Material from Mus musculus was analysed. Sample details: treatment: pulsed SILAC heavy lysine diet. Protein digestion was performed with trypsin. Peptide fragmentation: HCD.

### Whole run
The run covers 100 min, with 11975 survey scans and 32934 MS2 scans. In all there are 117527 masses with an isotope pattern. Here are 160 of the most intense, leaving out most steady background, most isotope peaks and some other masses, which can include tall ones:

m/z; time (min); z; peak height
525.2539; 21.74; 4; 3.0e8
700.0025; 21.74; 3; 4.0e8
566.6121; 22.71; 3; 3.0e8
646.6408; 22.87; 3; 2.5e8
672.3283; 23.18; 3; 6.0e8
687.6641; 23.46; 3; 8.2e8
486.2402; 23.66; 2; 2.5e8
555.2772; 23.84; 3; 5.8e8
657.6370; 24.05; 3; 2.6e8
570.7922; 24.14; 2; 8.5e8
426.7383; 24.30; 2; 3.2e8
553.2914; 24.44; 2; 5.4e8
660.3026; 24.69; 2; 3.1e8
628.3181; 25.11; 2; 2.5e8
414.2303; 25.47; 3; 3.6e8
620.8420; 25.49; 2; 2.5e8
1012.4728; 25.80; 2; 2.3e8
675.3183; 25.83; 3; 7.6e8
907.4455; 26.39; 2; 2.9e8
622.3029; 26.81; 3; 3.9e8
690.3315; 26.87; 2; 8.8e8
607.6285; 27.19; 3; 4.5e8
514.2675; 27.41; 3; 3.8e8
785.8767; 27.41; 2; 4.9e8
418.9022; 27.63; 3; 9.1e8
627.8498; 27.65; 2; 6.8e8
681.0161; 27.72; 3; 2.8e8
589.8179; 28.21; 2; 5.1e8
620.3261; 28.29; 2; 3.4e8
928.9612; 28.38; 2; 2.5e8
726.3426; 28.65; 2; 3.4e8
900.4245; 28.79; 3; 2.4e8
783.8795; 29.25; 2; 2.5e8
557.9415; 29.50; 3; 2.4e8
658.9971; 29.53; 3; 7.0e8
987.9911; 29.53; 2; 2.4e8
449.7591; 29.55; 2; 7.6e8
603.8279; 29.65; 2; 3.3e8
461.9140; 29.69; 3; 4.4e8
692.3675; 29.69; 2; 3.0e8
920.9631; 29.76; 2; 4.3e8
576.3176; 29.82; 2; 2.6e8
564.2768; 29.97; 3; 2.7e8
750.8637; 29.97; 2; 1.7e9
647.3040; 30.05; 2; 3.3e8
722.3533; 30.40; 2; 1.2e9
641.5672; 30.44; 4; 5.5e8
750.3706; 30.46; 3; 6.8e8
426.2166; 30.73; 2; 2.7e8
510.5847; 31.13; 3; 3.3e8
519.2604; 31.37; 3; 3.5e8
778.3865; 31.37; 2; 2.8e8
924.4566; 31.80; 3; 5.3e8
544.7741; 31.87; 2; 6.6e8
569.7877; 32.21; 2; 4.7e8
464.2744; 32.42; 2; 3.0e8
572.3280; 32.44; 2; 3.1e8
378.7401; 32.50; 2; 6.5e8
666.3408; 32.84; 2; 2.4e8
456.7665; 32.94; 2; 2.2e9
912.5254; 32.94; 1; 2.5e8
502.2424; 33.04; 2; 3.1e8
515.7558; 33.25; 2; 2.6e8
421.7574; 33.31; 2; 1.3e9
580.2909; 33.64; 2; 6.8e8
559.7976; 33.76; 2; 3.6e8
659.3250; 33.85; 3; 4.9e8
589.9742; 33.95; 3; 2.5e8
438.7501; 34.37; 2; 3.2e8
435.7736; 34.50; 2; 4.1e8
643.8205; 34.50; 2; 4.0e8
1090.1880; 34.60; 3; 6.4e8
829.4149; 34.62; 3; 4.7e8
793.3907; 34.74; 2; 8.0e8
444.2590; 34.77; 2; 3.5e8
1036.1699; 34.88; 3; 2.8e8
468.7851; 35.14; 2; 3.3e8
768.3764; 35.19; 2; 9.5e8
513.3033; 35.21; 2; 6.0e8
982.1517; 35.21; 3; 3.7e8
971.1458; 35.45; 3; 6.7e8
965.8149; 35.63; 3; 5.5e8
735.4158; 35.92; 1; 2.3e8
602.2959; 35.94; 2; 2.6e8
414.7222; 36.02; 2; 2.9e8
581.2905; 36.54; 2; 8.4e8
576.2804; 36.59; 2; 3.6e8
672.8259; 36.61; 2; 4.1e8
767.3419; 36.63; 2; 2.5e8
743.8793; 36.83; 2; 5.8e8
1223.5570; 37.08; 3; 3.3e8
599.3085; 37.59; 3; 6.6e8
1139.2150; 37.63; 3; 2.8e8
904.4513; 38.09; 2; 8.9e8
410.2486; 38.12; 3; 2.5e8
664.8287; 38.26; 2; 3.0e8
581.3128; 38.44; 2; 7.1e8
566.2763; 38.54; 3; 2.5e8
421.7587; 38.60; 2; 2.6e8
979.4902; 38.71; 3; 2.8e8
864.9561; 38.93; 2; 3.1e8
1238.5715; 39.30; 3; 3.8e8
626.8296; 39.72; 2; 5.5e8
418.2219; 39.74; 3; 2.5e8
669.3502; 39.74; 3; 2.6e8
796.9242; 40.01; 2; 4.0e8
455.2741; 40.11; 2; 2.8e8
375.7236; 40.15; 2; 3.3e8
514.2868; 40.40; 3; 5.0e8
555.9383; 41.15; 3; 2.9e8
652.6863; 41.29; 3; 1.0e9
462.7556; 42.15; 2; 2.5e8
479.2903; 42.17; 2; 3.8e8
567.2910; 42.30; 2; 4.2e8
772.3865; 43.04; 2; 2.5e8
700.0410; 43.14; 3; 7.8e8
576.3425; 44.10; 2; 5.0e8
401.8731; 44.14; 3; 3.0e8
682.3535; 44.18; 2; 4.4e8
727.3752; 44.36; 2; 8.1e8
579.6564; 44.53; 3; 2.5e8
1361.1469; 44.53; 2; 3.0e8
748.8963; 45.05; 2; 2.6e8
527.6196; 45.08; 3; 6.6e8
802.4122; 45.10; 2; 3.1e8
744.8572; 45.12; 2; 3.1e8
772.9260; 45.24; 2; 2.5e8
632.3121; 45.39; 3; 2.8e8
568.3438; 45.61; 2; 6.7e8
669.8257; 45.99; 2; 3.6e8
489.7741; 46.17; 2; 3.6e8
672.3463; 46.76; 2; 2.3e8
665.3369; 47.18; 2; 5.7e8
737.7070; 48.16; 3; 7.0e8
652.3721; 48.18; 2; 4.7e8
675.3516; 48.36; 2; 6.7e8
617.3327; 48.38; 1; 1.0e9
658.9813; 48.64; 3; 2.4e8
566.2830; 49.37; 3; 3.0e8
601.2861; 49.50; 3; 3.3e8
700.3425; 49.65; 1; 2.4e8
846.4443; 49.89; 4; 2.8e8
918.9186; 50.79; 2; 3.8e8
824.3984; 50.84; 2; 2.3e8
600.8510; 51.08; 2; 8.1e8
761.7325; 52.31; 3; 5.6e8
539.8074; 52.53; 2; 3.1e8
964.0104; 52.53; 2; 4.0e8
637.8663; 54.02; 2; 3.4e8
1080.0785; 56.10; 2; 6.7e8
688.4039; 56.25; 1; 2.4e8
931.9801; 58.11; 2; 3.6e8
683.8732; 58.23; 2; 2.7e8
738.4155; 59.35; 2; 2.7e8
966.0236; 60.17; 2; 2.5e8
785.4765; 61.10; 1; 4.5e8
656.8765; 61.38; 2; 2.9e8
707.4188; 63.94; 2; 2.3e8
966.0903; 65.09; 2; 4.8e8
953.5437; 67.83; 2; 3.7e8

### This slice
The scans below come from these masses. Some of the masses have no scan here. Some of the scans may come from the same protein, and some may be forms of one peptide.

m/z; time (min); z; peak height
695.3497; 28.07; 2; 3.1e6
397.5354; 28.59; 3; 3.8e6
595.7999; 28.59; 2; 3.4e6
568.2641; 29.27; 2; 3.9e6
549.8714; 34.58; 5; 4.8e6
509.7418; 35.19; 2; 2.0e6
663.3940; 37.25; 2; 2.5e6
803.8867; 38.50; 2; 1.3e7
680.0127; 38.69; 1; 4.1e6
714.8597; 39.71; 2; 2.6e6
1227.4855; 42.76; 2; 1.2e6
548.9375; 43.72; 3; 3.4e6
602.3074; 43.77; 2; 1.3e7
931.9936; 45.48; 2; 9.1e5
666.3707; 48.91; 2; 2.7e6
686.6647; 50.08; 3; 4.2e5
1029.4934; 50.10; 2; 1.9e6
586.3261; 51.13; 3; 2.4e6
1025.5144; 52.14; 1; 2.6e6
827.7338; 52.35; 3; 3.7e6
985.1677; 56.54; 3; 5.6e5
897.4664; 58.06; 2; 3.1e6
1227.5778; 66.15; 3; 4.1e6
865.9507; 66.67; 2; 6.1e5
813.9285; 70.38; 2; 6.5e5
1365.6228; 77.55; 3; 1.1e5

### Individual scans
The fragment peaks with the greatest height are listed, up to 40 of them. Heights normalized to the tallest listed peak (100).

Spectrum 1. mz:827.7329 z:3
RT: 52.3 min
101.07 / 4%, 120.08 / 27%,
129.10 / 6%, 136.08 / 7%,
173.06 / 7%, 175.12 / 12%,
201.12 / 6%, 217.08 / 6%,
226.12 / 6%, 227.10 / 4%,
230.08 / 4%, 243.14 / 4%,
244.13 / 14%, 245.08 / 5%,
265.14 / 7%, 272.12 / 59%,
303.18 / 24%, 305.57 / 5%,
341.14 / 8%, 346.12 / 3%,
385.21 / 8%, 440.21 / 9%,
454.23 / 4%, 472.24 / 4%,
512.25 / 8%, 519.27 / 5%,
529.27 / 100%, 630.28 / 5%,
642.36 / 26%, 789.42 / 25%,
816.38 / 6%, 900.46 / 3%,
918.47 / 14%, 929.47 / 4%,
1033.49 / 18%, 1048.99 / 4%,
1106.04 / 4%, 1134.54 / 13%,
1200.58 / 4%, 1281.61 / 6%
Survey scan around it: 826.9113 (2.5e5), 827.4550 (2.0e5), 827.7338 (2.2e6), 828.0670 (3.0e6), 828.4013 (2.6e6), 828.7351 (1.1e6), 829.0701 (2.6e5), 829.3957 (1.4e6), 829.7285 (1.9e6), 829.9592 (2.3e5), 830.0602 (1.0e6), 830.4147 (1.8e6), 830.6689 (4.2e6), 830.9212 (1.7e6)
Suggested sequence: DGVISVNKDSGQFTDEFLPEQR (0.99)
Peaks accounted for:
175.12	y1+
303.18	y2+
529.27	y4+
265.14	y4++
642.36	y5+
789.42	y6+
918.47	y7+
1033.49	y8+
1134.54	y9+
1281.61	y10+
1048.99	y18++
173.06	b2+
272.12	b3+
385.21	b4+
472.24	b5+
1200.58	b12+
512.25	y4-NH3+
900.46	y7-H2O+
454.23	b5-H2O+
244.13	a3+
201.12	IS internal
217.08	TD internal
227.10	PE internal
243.14	NK internal
245.08	DE internal
346.12	TDE internal
101.07	imm Q
120.08	imm F

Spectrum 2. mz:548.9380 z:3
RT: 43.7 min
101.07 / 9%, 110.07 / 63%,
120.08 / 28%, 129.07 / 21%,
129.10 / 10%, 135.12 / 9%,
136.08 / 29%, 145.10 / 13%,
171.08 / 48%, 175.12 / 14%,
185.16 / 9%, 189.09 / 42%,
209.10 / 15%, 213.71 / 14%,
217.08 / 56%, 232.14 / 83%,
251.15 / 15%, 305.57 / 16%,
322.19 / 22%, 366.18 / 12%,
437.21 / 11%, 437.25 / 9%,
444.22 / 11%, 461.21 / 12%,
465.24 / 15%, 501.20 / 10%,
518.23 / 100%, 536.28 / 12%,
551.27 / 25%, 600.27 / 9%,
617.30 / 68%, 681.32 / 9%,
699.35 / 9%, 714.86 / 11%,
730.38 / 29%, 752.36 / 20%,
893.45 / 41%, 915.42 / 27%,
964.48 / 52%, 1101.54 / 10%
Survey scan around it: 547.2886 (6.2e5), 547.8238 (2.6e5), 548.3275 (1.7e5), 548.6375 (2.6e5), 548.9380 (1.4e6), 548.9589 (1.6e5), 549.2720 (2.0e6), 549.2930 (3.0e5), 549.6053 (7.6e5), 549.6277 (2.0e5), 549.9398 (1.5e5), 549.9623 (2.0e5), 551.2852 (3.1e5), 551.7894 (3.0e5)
Suggested sequence: TDVDLHAYIVGNDGR (0.99)
Peaks accounted for:
175.12	y1+
232.14	y2+
461.21	y4+
518.23	y5+
617.30	y6+
730.38	y7+
893.45	y8+
964.48	y9+
1101.54	y10+
551.27	y10++
714.86	y13++
217.08	b2+
681.32	b6+
752.36	b7+
915.42	b8+
501.20	y5-NH3+
600.27	y6-NH3+
189.09	a2+
209.10	HA internal
251.15	LH internal
322.19	LHA internal
366.18	DLH internal
437.21	DLHA internal
465.24	VDLH internal
110.07	imm H
136.08	imm Y

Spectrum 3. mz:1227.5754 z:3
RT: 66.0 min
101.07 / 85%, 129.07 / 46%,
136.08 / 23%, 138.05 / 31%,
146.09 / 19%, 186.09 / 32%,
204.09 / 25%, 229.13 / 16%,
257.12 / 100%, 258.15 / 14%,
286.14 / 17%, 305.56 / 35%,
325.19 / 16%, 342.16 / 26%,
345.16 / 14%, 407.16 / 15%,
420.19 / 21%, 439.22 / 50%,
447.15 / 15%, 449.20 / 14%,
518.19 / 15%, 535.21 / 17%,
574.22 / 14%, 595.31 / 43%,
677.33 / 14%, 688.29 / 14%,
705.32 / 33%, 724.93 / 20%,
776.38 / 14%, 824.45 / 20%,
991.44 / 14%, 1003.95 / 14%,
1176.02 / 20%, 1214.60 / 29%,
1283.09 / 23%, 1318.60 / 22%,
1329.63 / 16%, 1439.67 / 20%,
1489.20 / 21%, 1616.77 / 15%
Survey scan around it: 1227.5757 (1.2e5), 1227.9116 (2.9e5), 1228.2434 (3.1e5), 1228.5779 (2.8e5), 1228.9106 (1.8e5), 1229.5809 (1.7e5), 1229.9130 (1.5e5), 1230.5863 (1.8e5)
Suggested sequence: AGQYDGLVELATIC[Carbamidomethyl]ALC[Carbamidomethyl]NDSSLDFNETKGVYEK (0.90)
Peaks accounted for:
439.22	y3+
595.31	y5+
824.45	y7+
1214.60	y10+
1329.63	y11+
1616.77	y14+
129.07	b2+
257.12	b3+
420.19	b4+
535.21	b5+
705.32	b7+
258.15	y2-H2O+
518.19	b5-NH3+
574.22	b6-H2O+
688.29	b7-NH3+
101.07	a2+
229.13	a3+
677.33	a7+
186.09	GQ internal
286.14	DGL internal
345.16	IC[Carbamidomethyl]A internal
407.16	QYD internal
449.20	YDGL internal
136.08	imm Y

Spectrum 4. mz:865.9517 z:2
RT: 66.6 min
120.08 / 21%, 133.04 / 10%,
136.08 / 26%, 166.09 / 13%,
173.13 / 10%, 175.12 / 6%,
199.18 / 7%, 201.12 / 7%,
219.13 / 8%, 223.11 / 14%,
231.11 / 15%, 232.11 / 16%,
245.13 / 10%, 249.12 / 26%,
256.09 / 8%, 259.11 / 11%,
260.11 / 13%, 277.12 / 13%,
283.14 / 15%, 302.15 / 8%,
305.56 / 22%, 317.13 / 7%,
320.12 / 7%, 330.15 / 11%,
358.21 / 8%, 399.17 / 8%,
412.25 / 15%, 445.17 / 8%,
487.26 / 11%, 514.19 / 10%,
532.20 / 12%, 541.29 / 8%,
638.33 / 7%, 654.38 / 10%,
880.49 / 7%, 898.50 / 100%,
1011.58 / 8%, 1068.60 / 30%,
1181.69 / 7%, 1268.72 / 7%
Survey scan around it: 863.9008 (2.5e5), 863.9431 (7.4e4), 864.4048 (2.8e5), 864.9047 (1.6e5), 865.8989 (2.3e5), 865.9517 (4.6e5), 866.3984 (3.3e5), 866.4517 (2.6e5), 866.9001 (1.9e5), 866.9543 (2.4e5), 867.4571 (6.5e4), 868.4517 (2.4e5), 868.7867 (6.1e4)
Suggested sequence: EFADSLGIPFLETSAK[Label:13C(6)] (0.99)
Peaks accounted for:
412.25	y4+
541.29	y5+
654.38	y6+
898.50	y8+
1011.58	y9+
1068.60	y10+
1181.69	y11+
1268.72	y12+
277.12	b2+
880.49	y8-H2O+
259.11	b2-H2O+
330.15	b3-H2O+
445.17	b4-H2O+
532.20	b5-H2O+
249.12	a2+
173.13	SL-CO internal
201.12	SL internal
245.13	PF internal
358.21	IPF internal
487.26	PFLE internal
120.08	imm F

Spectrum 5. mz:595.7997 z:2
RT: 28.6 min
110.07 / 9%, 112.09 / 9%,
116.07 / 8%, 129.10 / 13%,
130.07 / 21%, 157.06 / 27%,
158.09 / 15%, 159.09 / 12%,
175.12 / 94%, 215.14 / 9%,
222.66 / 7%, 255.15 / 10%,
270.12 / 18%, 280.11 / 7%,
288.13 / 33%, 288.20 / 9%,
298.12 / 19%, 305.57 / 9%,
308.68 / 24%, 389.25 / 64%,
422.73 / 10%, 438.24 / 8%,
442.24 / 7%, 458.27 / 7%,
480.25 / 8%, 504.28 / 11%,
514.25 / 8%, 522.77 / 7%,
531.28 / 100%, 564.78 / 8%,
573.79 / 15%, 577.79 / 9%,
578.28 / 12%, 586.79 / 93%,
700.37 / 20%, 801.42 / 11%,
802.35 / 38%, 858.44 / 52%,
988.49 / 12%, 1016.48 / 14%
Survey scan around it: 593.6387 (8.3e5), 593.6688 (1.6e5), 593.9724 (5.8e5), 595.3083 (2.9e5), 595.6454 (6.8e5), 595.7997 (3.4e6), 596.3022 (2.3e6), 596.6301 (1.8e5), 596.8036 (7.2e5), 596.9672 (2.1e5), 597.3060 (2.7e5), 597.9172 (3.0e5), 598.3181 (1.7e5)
Suggested sequence: EWGTGRDTLR (0.99)
Peaks accounted for:
175.12	y1+
288.20	y2+
389.25	y3+
504.28	y4+
438.24	y8++
531.28	y9++
802.35	b7+
1016.48	b9+
158.09	y1-NH3+
700.37	y6-NH3+
801.42	y7-NH3+
858.44	y8-NH3+
522.77	y9-NH3++
298.12	b2-H2O+
288.13	a2+
988.49	a9+
586.79	parent-H2O++
215.14	TL internal
112.09	imm R-NH3
159.09	imm W

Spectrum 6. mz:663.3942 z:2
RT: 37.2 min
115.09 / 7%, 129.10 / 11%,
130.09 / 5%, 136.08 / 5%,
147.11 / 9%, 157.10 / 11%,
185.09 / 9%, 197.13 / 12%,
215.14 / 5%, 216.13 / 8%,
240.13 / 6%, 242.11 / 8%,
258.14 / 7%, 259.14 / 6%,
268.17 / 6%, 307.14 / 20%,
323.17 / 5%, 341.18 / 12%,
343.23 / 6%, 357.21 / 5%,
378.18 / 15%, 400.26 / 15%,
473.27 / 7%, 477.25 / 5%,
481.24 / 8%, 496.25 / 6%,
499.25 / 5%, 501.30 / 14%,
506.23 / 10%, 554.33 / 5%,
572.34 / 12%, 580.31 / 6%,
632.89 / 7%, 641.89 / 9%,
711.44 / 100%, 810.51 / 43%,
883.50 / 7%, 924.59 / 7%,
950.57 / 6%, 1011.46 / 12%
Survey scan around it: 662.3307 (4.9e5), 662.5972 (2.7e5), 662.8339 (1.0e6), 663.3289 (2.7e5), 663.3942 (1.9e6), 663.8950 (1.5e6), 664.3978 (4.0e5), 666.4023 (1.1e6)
Suggested sequence: VGTTR[Deamidated]VPLTGPVK (0.90)
Peaks accounted for:
147.11	y1+
343.23	y3+
400.26	y4+
501.30	y5+
711.44	y7+
810.51	y8+
157.10	b2+
258.14	b3+
130.09	y1-NH3+
950.57	y9-NH3+
240.13	b3-H2O+
341.18	b4-H2O+
499.25	b5-NH3+
129.10	a2+
197.13	VP internal
215.14	LT internal
259.14	TR[Deamidated] internal

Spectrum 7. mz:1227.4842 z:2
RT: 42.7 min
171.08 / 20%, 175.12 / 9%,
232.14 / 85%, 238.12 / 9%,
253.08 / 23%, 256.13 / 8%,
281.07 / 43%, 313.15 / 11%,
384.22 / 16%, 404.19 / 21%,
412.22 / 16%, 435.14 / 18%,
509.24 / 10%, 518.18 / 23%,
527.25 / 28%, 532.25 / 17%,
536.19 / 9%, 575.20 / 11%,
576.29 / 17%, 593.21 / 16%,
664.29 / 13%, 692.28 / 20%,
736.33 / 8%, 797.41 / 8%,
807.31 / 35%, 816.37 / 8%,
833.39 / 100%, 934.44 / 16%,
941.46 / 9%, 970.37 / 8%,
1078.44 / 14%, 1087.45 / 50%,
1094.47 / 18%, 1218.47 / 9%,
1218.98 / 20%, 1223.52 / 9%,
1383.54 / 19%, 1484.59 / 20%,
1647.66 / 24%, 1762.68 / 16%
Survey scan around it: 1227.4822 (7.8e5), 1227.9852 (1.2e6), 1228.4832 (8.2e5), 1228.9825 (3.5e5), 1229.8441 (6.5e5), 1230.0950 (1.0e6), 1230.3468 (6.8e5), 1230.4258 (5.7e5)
Suggested sequence: C[Pyro-carbamidomethyl]HPGTGVDYTC[Carbamidomethyl]EC[Carbamidomethyl]TPGFQGDGR (0.75) or something else (0.25)
Peaks accounted for:
175.12	y1+
232.14	y2+
404.19	y4+
532.25	y5+
736.33	y7+
833.39	y8+
934.44	y9+
1094.47	y10+
1223.52	y11+
1383.54	y12+
1484.59	y13+
1647.66	y14+
1762.68	y15+
1087.45	y20++
281.07	b2+
435.14	b4+
536.19	b5+
593.21	b6+
692.28	b7+
807.31	b8+
970.37	b9+
816.37	y8-NH3+
1078.44	y20-H2O++
518.18	b5-H2O+
575.20	b6-H2O+
253.08	a2+
664.29	a7+
1218.47	parent-H2O++
1218.98	parent-NH3++
238.12	PGT-H2O internal
256.13	PGT internal
313.15	PGTG internal
412.22	PGTGV internal
527.25	PGTGVD internal

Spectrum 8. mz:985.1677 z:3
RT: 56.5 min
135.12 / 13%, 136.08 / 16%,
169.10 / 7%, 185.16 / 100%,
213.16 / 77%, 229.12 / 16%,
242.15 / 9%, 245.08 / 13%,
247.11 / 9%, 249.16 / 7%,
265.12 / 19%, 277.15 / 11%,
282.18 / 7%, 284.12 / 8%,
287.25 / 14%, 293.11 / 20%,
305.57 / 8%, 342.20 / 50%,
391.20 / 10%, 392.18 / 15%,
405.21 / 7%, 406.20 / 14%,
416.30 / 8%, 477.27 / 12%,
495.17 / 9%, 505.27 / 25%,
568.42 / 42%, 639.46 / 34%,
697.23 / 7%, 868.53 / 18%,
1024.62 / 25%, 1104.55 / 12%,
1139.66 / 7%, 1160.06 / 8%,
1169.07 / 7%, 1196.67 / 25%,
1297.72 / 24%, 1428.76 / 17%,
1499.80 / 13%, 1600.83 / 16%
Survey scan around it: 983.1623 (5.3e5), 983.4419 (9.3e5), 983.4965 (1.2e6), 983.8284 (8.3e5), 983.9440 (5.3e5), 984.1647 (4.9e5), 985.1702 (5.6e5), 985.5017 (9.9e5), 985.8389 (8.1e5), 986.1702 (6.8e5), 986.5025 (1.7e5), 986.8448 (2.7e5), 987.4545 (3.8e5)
Suggested sequence: IVEYLQSYDEITAMTGDGVNDAPALK[Label:13C(6)]K[Label:13C(6)] (0.99)
Peaks accounted for:
287.25	y2+
568.42	y5+
639.46	y6+
868.53	y8+
1024.62	y10+
1139.66	y11+
1196.67	y12+
1297.72	y13+
1428.76	y14+
1499.80	y15+
1600.83	y16+
1104.55	y21++
213.16	b2+
342.20	b3+
505.27	b4+
135.12	y1-H2O+
1160.06	y22-NH3++
185.16	a2+
477.27	a4+
169.10	AP internal
229.12	VE internal
242.15	LQ internal
245.08	DE internal
249.16	YL-CO internal
265.12	EY-CO internal
277.15	YL internal
282.18	PAL internal
284.12	DAP internal
293.11	EY internal
392.18	VEY internal
405.21	YLQ internal
406.20	EYL internal
416.30	PALK[Label:13C(6)] internal
495.17	SYDE internal
136.08	imm Y

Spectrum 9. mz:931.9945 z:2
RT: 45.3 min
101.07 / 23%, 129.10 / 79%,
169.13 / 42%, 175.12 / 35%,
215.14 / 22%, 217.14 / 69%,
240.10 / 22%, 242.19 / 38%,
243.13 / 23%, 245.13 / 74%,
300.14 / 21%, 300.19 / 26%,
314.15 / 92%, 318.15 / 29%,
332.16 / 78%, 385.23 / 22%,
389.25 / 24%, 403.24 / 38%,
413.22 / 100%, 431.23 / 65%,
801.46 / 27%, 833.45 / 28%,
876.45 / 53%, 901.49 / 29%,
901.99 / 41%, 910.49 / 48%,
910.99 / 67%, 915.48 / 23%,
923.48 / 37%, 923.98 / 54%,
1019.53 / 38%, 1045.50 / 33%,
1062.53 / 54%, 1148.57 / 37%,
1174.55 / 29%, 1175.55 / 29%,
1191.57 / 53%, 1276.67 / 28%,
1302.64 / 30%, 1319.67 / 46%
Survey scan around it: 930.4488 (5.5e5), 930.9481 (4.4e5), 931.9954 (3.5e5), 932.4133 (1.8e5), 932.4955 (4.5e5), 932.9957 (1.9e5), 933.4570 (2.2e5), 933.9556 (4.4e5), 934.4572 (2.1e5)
Suggested sequence: IMSVIKEWGTGR[Deamidated]DTLR (0.90)
Peaks accounted for:
175.12	y1+
389.25	y3+
876.45	y8+
1062.53	y9+
1191.57	y10+
1319.67	y11+
245.13	b2+
332.16	b3+
431.23	b4+
801.46	b7+
1045.50	y9-NH3+
1174.55	y10-NH3+
1302.64	y11-NH3+
314.15	b3-H2O+
413.22	b4-H2O+
217.14	a2+
403.24	a4+
923.48	parent-NH3++
215.14	TL internal
242.19	IK internal
300.14	MSV-H2O internal
300.19	SVI internal
318.15	MSV internal
923.98	parent-NH3++ 13C
1175.55	y10-NH3+ 13C

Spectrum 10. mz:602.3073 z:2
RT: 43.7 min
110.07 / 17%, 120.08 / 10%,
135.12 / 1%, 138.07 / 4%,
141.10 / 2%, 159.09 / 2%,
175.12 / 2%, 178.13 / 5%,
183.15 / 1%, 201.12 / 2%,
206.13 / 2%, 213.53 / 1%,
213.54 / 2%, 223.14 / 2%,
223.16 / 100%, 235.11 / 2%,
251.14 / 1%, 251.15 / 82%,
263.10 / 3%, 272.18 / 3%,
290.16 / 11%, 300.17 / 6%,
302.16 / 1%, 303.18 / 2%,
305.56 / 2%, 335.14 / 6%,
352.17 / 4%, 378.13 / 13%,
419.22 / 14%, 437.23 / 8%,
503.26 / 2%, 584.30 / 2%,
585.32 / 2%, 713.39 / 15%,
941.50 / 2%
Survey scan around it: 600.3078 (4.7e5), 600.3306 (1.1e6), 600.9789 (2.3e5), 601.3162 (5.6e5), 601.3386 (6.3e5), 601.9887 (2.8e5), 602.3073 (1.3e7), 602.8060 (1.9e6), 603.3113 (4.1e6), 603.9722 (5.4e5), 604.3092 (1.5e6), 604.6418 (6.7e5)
Suggested sequence: FDDLPLAEQR (0.85) or something else (0.15)
Peaks accounted for:
175.12	y1+
303.18	y2+
503.26	y4+
713.39	y6+
941.50	y8+
263.10	b2+
378.13	b3+
235.11	a2+
120.08	imm F

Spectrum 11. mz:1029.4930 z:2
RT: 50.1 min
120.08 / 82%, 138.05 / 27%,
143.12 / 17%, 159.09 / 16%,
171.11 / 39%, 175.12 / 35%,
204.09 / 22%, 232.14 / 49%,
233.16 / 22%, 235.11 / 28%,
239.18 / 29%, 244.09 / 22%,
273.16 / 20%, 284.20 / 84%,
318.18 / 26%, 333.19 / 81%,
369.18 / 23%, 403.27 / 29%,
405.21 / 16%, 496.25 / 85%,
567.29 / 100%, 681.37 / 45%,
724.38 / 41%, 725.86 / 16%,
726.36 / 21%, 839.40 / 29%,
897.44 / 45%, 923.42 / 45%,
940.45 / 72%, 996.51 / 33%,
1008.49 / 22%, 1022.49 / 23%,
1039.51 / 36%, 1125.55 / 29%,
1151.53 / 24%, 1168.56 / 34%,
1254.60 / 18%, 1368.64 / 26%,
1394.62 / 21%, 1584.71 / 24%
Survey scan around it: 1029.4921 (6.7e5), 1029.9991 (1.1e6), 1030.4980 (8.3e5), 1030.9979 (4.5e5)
Suggested sequence: IGIFSENEEVTDR[Deamidated]AYTGR (0.90)
Peaks accounted for:
175.12	y1+
232.14	y2+
333.19	y3+
496.25	y4+
567.29	y5+
724.38	y6+
839.40	y7+
940.45	y8+
1039.51	y9+
1168.56	y10+
171.11	b2+
284.20	b3+
923.42	y8-NH3+
1022.49	y9-NH3+
1151.53	y10-NH3+
1394.62	y12-NH3+
143.12	a2+
235.11	FS internal
244.09	EN internal
318.18	GIF internal
405.21	GIFS internal
120.08	imm F

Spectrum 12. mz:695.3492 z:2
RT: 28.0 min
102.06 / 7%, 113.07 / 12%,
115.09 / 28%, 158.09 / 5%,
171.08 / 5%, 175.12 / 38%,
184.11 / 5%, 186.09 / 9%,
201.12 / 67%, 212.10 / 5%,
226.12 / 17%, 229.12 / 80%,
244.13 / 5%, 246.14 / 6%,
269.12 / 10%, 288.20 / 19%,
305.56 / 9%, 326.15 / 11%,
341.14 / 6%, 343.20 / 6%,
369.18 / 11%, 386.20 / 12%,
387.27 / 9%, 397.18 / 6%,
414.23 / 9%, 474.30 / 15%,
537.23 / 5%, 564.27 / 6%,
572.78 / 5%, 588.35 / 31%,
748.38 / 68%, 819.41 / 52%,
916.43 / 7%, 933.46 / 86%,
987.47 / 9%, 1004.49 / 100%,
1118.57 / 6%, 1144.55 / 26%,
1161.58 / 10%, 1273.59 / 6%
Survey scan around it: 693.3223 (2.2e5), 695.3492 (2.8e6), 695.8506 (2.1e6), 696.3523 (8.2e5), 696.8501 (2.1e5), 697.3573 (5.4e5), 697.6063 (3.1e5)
Suggested sequence: VER[Deamidated]ANAC[Carbamidomethyl]NSVIR (0.90)
Peaks accounted for:
175.12	y1+
288.20	y2+
387.27	y3+
474.30	y4+
588.35	y5+
748.38	y6+
819.41	y7+
933.46	y8+
1004.49	y9+
1161.58	y10+
229.12	b2+
386.20	b3+
158.09	y1-NH3+
916.43	y8-NH3+
987.47	y9-NH3+
1144.55	y10-NH3+
572.78	y10-NH3++
1273.59	y11-NH3+
369.18	b3-NH3+
201.12	a2+
186.09	AN internal
414.23	NSVI internal
102.06	imm E

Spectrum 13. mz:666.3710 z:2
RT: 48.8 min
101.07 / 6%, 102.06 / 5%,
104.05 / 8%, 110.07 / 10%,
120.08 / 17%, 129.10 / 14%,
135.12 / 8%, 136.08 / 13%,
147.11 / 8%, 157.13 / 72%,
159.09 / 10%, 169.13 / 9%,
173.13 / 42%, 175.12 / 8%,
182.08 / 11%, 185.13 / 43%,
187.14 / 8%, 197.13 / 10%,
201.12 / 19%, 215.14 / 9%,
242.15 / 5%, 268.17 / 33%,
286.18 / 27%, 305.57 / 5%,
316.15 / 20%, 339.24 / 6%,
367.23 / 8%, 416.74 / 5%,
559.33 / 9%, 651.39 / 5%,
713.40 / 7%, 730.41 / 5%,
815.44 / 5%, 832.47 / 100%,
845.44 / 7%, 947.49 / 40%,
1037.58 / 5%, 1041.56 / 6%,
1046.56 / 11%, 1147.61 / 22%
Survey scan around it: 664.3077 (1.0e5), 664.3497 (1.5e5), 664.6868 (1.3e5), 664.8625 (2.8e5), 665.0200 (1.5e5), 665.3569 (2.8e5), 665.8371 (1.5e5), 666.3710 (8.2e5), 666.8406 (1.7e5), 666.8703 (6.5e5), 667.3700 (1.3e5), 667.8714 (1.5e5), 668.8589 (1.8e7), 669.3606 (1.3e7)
Suggested sequence: AITVDPIRGNLY (0.99)
Peaks accounted for:
182.08	y1+
832.47	y7+
416.74	y7++
947.49	y8+
1046.56	y9+
1147.61	y10+
185.13	b2+
286.18	b3+
1037.58	b10+
815.44	y7-NH3+
268.17	b3-H2O+
367.23	b4-H2O+
157.13	a2+
173.13	TV-CO internal
187.14	IT-CO internal
197.13	IT-H2O internal
201.12	TV internal
215.14	IT internal
316.15	TVD internal
651.39	PIRGNL internal
136.08	imm Y

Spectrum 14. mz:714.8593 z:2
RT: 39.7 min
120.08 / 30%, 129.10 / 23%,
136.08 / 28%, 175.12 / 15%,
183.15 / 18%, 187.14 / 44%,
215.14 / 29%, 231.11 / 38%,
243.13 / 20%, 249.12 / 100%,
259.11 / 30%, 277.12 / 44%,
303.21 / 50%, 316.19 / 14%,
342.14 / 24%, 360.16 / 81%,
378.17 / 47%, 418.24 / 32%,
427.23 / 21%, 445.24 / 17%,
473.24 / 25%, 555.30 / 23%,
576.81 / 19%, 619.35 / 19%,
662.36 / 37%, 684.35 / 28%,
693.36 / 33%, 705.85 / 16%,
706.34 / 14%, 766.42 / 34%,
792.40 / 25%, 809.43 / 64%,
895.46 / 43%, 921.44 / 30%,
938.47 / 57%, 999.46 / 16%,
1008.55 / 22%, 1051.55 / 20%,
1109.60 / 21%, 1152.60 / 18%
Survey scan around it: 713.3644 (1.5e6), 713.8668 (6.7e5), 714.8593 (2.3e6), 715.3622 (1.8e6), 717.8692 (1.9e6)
Suggested sequence: EFTLEFSR[Deamidated]DRK (0.90)
Peaks accounted for:
303.21	y2+
418.24	y3+
662.36	y5+
809.43	y6+
938.47	y7+
1051.55	y8+
1152.60	y9+
576.81	y9++
277.12	b2+
378.17	b3+
129.10	y1-H2O+
792.40	y6-NH3+
921.44	y7-NH3+
259.11	b2-H2O+
360.16	b3-H2O+
473.24	b4-H2O+
249.12	a2+
705.85	parent-H2O++
706.34	parent-NH3++
187.14	TL-CO internal
215.14	TL internal
243.13	LE internal
120.08	imm F

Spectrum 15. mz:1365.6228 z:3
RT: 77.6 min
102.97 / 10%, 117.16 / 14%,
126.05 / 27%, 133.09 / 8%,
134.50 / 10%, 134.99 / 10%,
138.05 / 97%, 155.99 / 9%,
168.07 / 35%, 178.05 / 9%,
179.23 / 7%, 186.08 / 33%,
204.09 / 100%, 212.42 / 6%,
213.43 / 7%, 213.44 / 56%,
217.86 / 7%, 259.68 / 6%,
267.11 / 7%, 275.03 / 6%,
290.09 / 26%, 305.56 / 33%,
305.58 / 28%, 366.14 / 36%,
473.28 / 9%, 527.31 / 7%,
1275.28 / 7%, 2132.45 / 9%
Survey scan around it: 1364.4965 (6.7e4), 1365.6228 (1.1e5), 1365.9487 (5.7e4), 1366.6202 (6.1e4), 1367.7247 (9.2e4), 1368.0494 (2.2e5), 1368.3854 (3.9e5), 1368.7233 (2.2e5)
Suggested sequence: unidentified

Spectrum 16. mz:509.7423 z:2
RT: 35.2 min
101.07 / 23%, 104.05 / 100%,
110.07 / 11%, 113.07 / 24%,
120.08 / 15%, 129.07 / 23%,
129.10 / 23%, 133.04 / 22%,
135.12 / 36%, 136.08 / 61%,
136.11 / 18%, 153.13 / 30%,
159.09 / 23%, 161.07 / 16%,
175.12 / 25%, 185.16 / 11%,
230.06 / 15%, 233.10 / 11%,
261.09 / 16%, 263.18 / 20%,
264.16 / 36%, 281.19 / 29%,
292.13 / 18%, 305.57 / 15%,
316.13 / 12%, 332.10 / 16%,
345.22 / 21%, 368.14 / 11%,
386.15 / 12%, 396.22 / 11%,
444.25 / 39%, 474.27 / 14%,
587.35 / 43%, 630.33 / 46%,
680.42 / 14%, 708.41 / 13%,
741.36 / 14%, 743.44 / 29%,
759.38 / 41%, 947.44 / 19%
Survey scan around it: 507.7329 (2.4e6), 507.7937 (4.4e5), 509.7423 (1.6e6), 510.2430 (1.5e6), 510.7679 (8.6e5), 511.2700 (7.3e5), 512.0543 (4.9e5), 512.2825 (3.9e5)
Suggested sequence: AGMEWYQK[Label:13C(6)] (0.99)
Peaks accounted for:
153.13	y1+
281.19	y2+
444.25	y3+
630.33	y4+
759.38	y5+
947.44	y7+
129.07	b2+
135.12	y1-H2O+
136.11	y1-NH3+
263.18	y2-H2O+
264.16	y2-NH3+
741.36	y5-H2O+
101.07	a2+
233.10	ME-CO internal
261.09	ME internal
292.13	YQ internal
316.13	EW internal
104.05	imm M
136.08	imm Y
159.09	imm W

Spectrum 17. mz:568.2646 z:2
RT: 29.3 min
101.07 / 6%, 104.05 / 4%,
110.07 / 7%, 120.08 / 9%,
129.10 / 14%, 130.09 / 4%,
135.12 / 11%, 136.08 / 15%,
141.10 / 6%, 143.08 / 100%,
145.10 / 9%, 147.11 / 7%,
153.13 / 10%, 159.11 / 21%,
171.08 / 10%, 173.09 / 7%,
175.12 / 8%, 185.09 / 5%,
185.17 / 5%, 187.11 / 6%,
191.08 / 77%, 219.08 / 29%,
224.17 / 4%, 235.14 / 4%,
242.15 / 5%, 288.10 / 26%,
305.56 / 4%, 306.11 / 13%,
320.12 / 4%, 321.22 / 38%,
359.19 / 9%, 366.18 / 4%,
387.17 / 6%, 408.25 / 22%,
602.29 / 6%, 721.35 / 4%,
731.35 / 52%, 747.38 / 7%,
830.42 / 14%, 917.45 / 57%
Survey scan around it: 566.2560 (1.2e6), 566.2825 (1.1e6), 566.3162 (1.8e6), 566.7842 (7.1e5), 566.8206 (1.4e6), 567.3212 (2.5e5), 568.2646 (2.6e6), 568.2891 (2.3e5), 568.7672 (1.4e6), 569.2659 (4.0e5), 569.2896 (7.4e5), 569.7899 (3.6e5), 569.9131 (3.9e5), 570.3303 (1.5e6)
Suggested sequence: SMSVYC[Carbamidomethyl]SPAK[Label:13C(6)] (0.99)
Peaks accounted for:
153.13	y1+
224.17	y2+
321.22	y3+
408.25	y4+
731.35	y6+
366.18	y6++
830.42	y7+
917.45	y8+
219.08	b2+
306.11	b3+
135.12	y1-H2O+
288.10	b3-H2O+
387.17	b4-H2O+
191.08	a2+
159.11	SV-CO internal
185.09	SP internal
187.11	SV internal
104.05	imm M
136.08	imm Y

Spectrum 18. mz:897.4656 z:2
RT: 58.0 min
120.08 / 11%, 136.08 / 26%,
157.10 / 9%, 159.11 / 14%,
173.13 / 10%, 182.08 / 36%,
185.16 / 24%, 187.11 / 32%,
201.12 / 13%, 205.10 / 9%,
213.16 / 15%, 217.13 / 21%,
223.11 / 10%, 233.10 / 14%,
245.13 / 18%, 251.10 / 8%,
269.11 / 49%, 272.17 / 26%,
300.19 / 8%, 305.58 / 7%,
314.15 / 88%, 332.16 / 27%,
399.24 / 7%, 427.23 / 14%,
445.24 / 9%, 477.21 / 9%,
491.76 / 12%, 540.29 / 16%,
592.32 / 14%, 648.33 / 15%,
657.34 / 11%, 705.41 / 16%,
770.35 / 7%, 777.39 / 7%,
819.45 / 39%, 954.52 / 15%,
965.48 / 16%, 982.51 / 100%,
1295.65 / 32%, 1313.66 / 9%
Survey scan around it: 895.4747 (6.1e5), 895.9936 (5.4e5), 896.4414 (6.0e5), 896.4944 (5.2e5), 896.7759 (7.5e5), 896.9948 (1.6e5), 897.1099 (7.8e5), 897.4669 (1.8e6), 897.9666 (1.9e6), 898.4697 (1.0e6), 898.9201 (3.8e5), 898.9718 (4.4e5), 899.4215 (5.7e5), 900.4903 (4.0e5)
Suggested sequence: VIQNHLNYPFSIVSY (0.99)
Peaks accounted for:
182.08	y1+
269.11	y2+
213.16	b2+
592.32	b5+
705.41	b6+
819.45	b7+
982.51	b8+
491.76	b8++
540.29	b9++
1313.66	b11+
657.34	b11++
251.10	y2-H2O+
965.48	b8-NH3+
1295.65	b11-H2O+
648.33	b11-H2O++
185.16	a2+
954.52	a8+
159.11	VS-CO internal
173.13	SI-CO internal
187.11	VS internal
201.12	SI internal
217.13	PF-CO internal
245.13	PF internal
300.19	SIV internal
314.15	PFS-H2O internal
332.16	PFS internal
445.24	PFSI internal
120.08	imm F
136.08	imm Y

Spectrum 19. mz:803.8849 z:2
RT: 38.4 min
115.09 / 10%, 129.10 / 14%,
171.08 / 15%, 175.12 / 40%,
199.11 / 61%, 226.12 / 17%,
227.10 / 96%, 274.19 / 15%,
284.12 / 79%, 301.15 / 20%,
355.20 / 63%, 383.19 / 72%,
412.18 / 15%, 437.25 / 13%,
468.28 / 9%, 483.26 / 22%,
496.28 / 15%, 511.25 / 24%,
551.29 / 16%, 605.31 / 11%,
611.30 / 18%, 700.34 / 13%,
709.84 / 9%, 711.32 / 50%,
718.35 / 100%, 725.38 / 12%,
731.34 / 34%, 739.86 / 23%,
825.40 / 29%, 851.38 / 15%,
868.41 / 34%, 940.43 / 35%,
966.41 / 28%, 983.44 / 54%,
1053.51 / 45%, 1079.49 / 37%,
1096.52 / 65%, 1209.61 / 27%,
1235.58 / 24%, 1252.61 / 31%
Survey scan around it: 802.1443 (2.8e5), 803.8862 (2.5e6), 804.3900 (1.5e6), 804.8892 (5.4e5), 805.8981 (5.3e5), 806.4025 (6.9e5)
Suggested sequence: GAPEGVIDR[Deamidated]C[Carbamidomethyl]NYVR (0.90)
Peaks accounted for:
175.12	y1+
274.19	y2+
437.25	y3+
551.29	y4+
711.32	y5+
868.41	y6+
983.44	y7+
1096.52	y8+
1252.61	y10+
739.86	y12++
226.12	b3+
412.18	b5+
511.25	b6+
851.38	y6-NH3+
966.41	y7-NH3+
1079.49	y8-NH3+
1235.58	y10-NH3+
731.34	y12-NH3++
483.26	a6+
199.11	PE-CO internal
227.10	PE internal
284.12	PEG internal
383.19	PEGV internal
496.28	PEGVI internal
611.30	PEGVID internal

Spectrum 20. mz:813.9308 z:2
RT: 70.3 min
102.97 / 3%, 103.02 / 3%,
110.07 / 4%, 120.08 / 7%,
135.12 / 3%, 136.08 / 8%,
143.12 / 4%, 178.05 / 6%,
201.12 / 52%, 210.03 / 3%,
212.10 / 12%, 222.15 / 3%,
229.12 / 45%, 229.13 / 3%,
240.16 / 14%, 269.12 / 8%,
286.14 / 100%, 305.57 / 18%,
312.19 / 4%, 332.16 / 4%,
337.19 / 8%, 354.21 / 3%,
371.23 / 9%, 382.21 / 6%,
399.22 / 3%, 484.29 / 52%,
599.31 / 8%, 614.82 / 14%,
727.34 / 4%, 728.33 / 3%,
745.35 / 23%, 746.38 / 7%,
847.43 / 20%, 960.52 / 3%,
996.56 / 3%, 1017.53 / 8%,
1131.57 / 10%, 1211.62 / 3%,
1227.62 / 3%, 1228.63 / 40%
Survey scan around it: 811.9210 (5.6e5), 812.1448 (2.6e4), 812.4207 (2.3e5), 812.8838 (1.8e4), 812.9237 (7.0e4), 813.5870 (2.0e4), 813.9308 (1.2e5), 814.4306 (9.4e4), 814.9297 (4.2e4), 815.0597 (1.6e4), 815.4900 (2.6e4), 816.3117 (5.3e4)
Suggested sequence: DIGLPNGLTFDPFSK[Label:13C(6)] (0.99)
Peaks accounted for:
240.16	y2+
484.29	y4+
599.31	y5+
746.38	y6+
847.43	y7+
1017.53	y9+
1131.57	y10+
1228.63	y11+
614.82	y11++
229.12	b2+
286.14	b3+
399.22	b4+
135.12	y1-H2O+
222.15	y2-H2O+
201.12	a2+
371.23	a4+
212.10	PN internal
269.12	PNG internal
332.16	PFS internal
382.21	GLPN internal
120.08	imm F

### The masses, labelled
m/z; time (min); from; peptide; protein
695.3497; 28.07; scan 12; VER[Deamidated]ANAC[Carbamidomethyl]NSVIR; Atp2a1
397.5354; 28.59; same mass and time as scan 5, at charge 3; EWGTGRDTLR; Atp2a1
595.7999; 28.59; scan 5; EWGTGRDTLR; Atp2a1
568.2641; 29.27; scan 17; SMSVYC[Carbamidomethyl]SPAK[Label:13C(6)]; Atp2a1
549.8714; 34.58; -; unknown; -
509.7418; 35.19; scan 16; AGMEWYQK[Label:13C(6)]; Dpt
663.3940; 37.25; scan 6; VGTTR[Deamidated]VPLTGPVK; Atp2a1
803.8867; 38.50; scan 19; GAPEGVIDR[Deamidated]C[Carbamidomethyl]NYVR; Atp2a1
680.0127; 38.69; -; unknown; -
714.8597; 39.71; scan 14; EFTLEFSR[Deamidated]DRK; Atp2a1 (or a close relative)
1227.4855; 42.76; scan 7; C[Pyro-carbamidomethyl]HPGTGVDYTC[Carbamidomethyl]EC[Carbamidomethyl]TPGFQGDGR (uncertain); Nid2, if the peptide is right
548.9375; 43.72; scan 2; TDVDLHAYIVGNDGR; Nid2
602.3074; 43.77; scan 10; FDDLPLAEQR; Atp2a1
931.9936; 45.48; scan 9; IMSVIKEWGTGR[Deamidated]DTLR; Atp2a1
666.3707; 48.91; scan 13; AITVDPIRGNLY; Nid2
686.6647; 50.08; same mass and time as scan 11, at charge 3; IGIFSENEEVTDR[Deamidated]AYTGR; Atp2a1
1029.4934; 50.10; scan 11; IGIFSENEEVTDR[Deamidated]AYTGR; Atp2a1
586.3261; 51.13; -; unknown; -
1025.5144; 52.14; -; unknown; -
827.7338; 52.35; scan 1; DGVISVNKDSGQFTDEFLPEQR; Nid2
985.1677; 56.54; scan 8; IVEYLQSYDEITAMTGDGVNDAPALK[Label:13C(6)]K[Label:13C(6)]; Atp2a1
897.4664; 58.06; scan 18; VIQNHLNYPFSIVSY; Nid2
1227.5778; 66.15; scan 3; AGQYDGLVELATIC[Carbamidomethyl]ALC[Carbamidomethyl]NDSSLDFNETKGVYEK; Atp2a1
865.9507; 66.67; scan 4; EFADSLGIPFLETSAK[Label:13C(6)]; Rab1a
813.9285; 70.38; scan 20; DIGLPNGLTFDPFSK[Label:13C(6)]; Nid2
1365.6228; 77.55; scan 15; unknown; -

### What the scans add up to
- Scans 1, 2, 13, 18 and 20: 5 peptides of Nidogen-2 (Nid2, O88322). These scans cover residues 573-587, 1261-1272, 1300-1314, 1338-1352 and 1364-1385 of its 1403 residues. Scan 7 may belong here too.
- Scans 3, 5, 6, 8, 9, 10, 11, 12, 14, 17 and 19: 11 peptides of Sarcoplasmic/endoplasmic reticulum calcium ATPase 1 (Atp2a1, Q8R429). These scans cover residues 404-436, 465-476, 482-502, 516-542, 545-560, 639-656, 658-667 and 687-713 of its 994 residues. 1 of the peptides could also come from a close relative.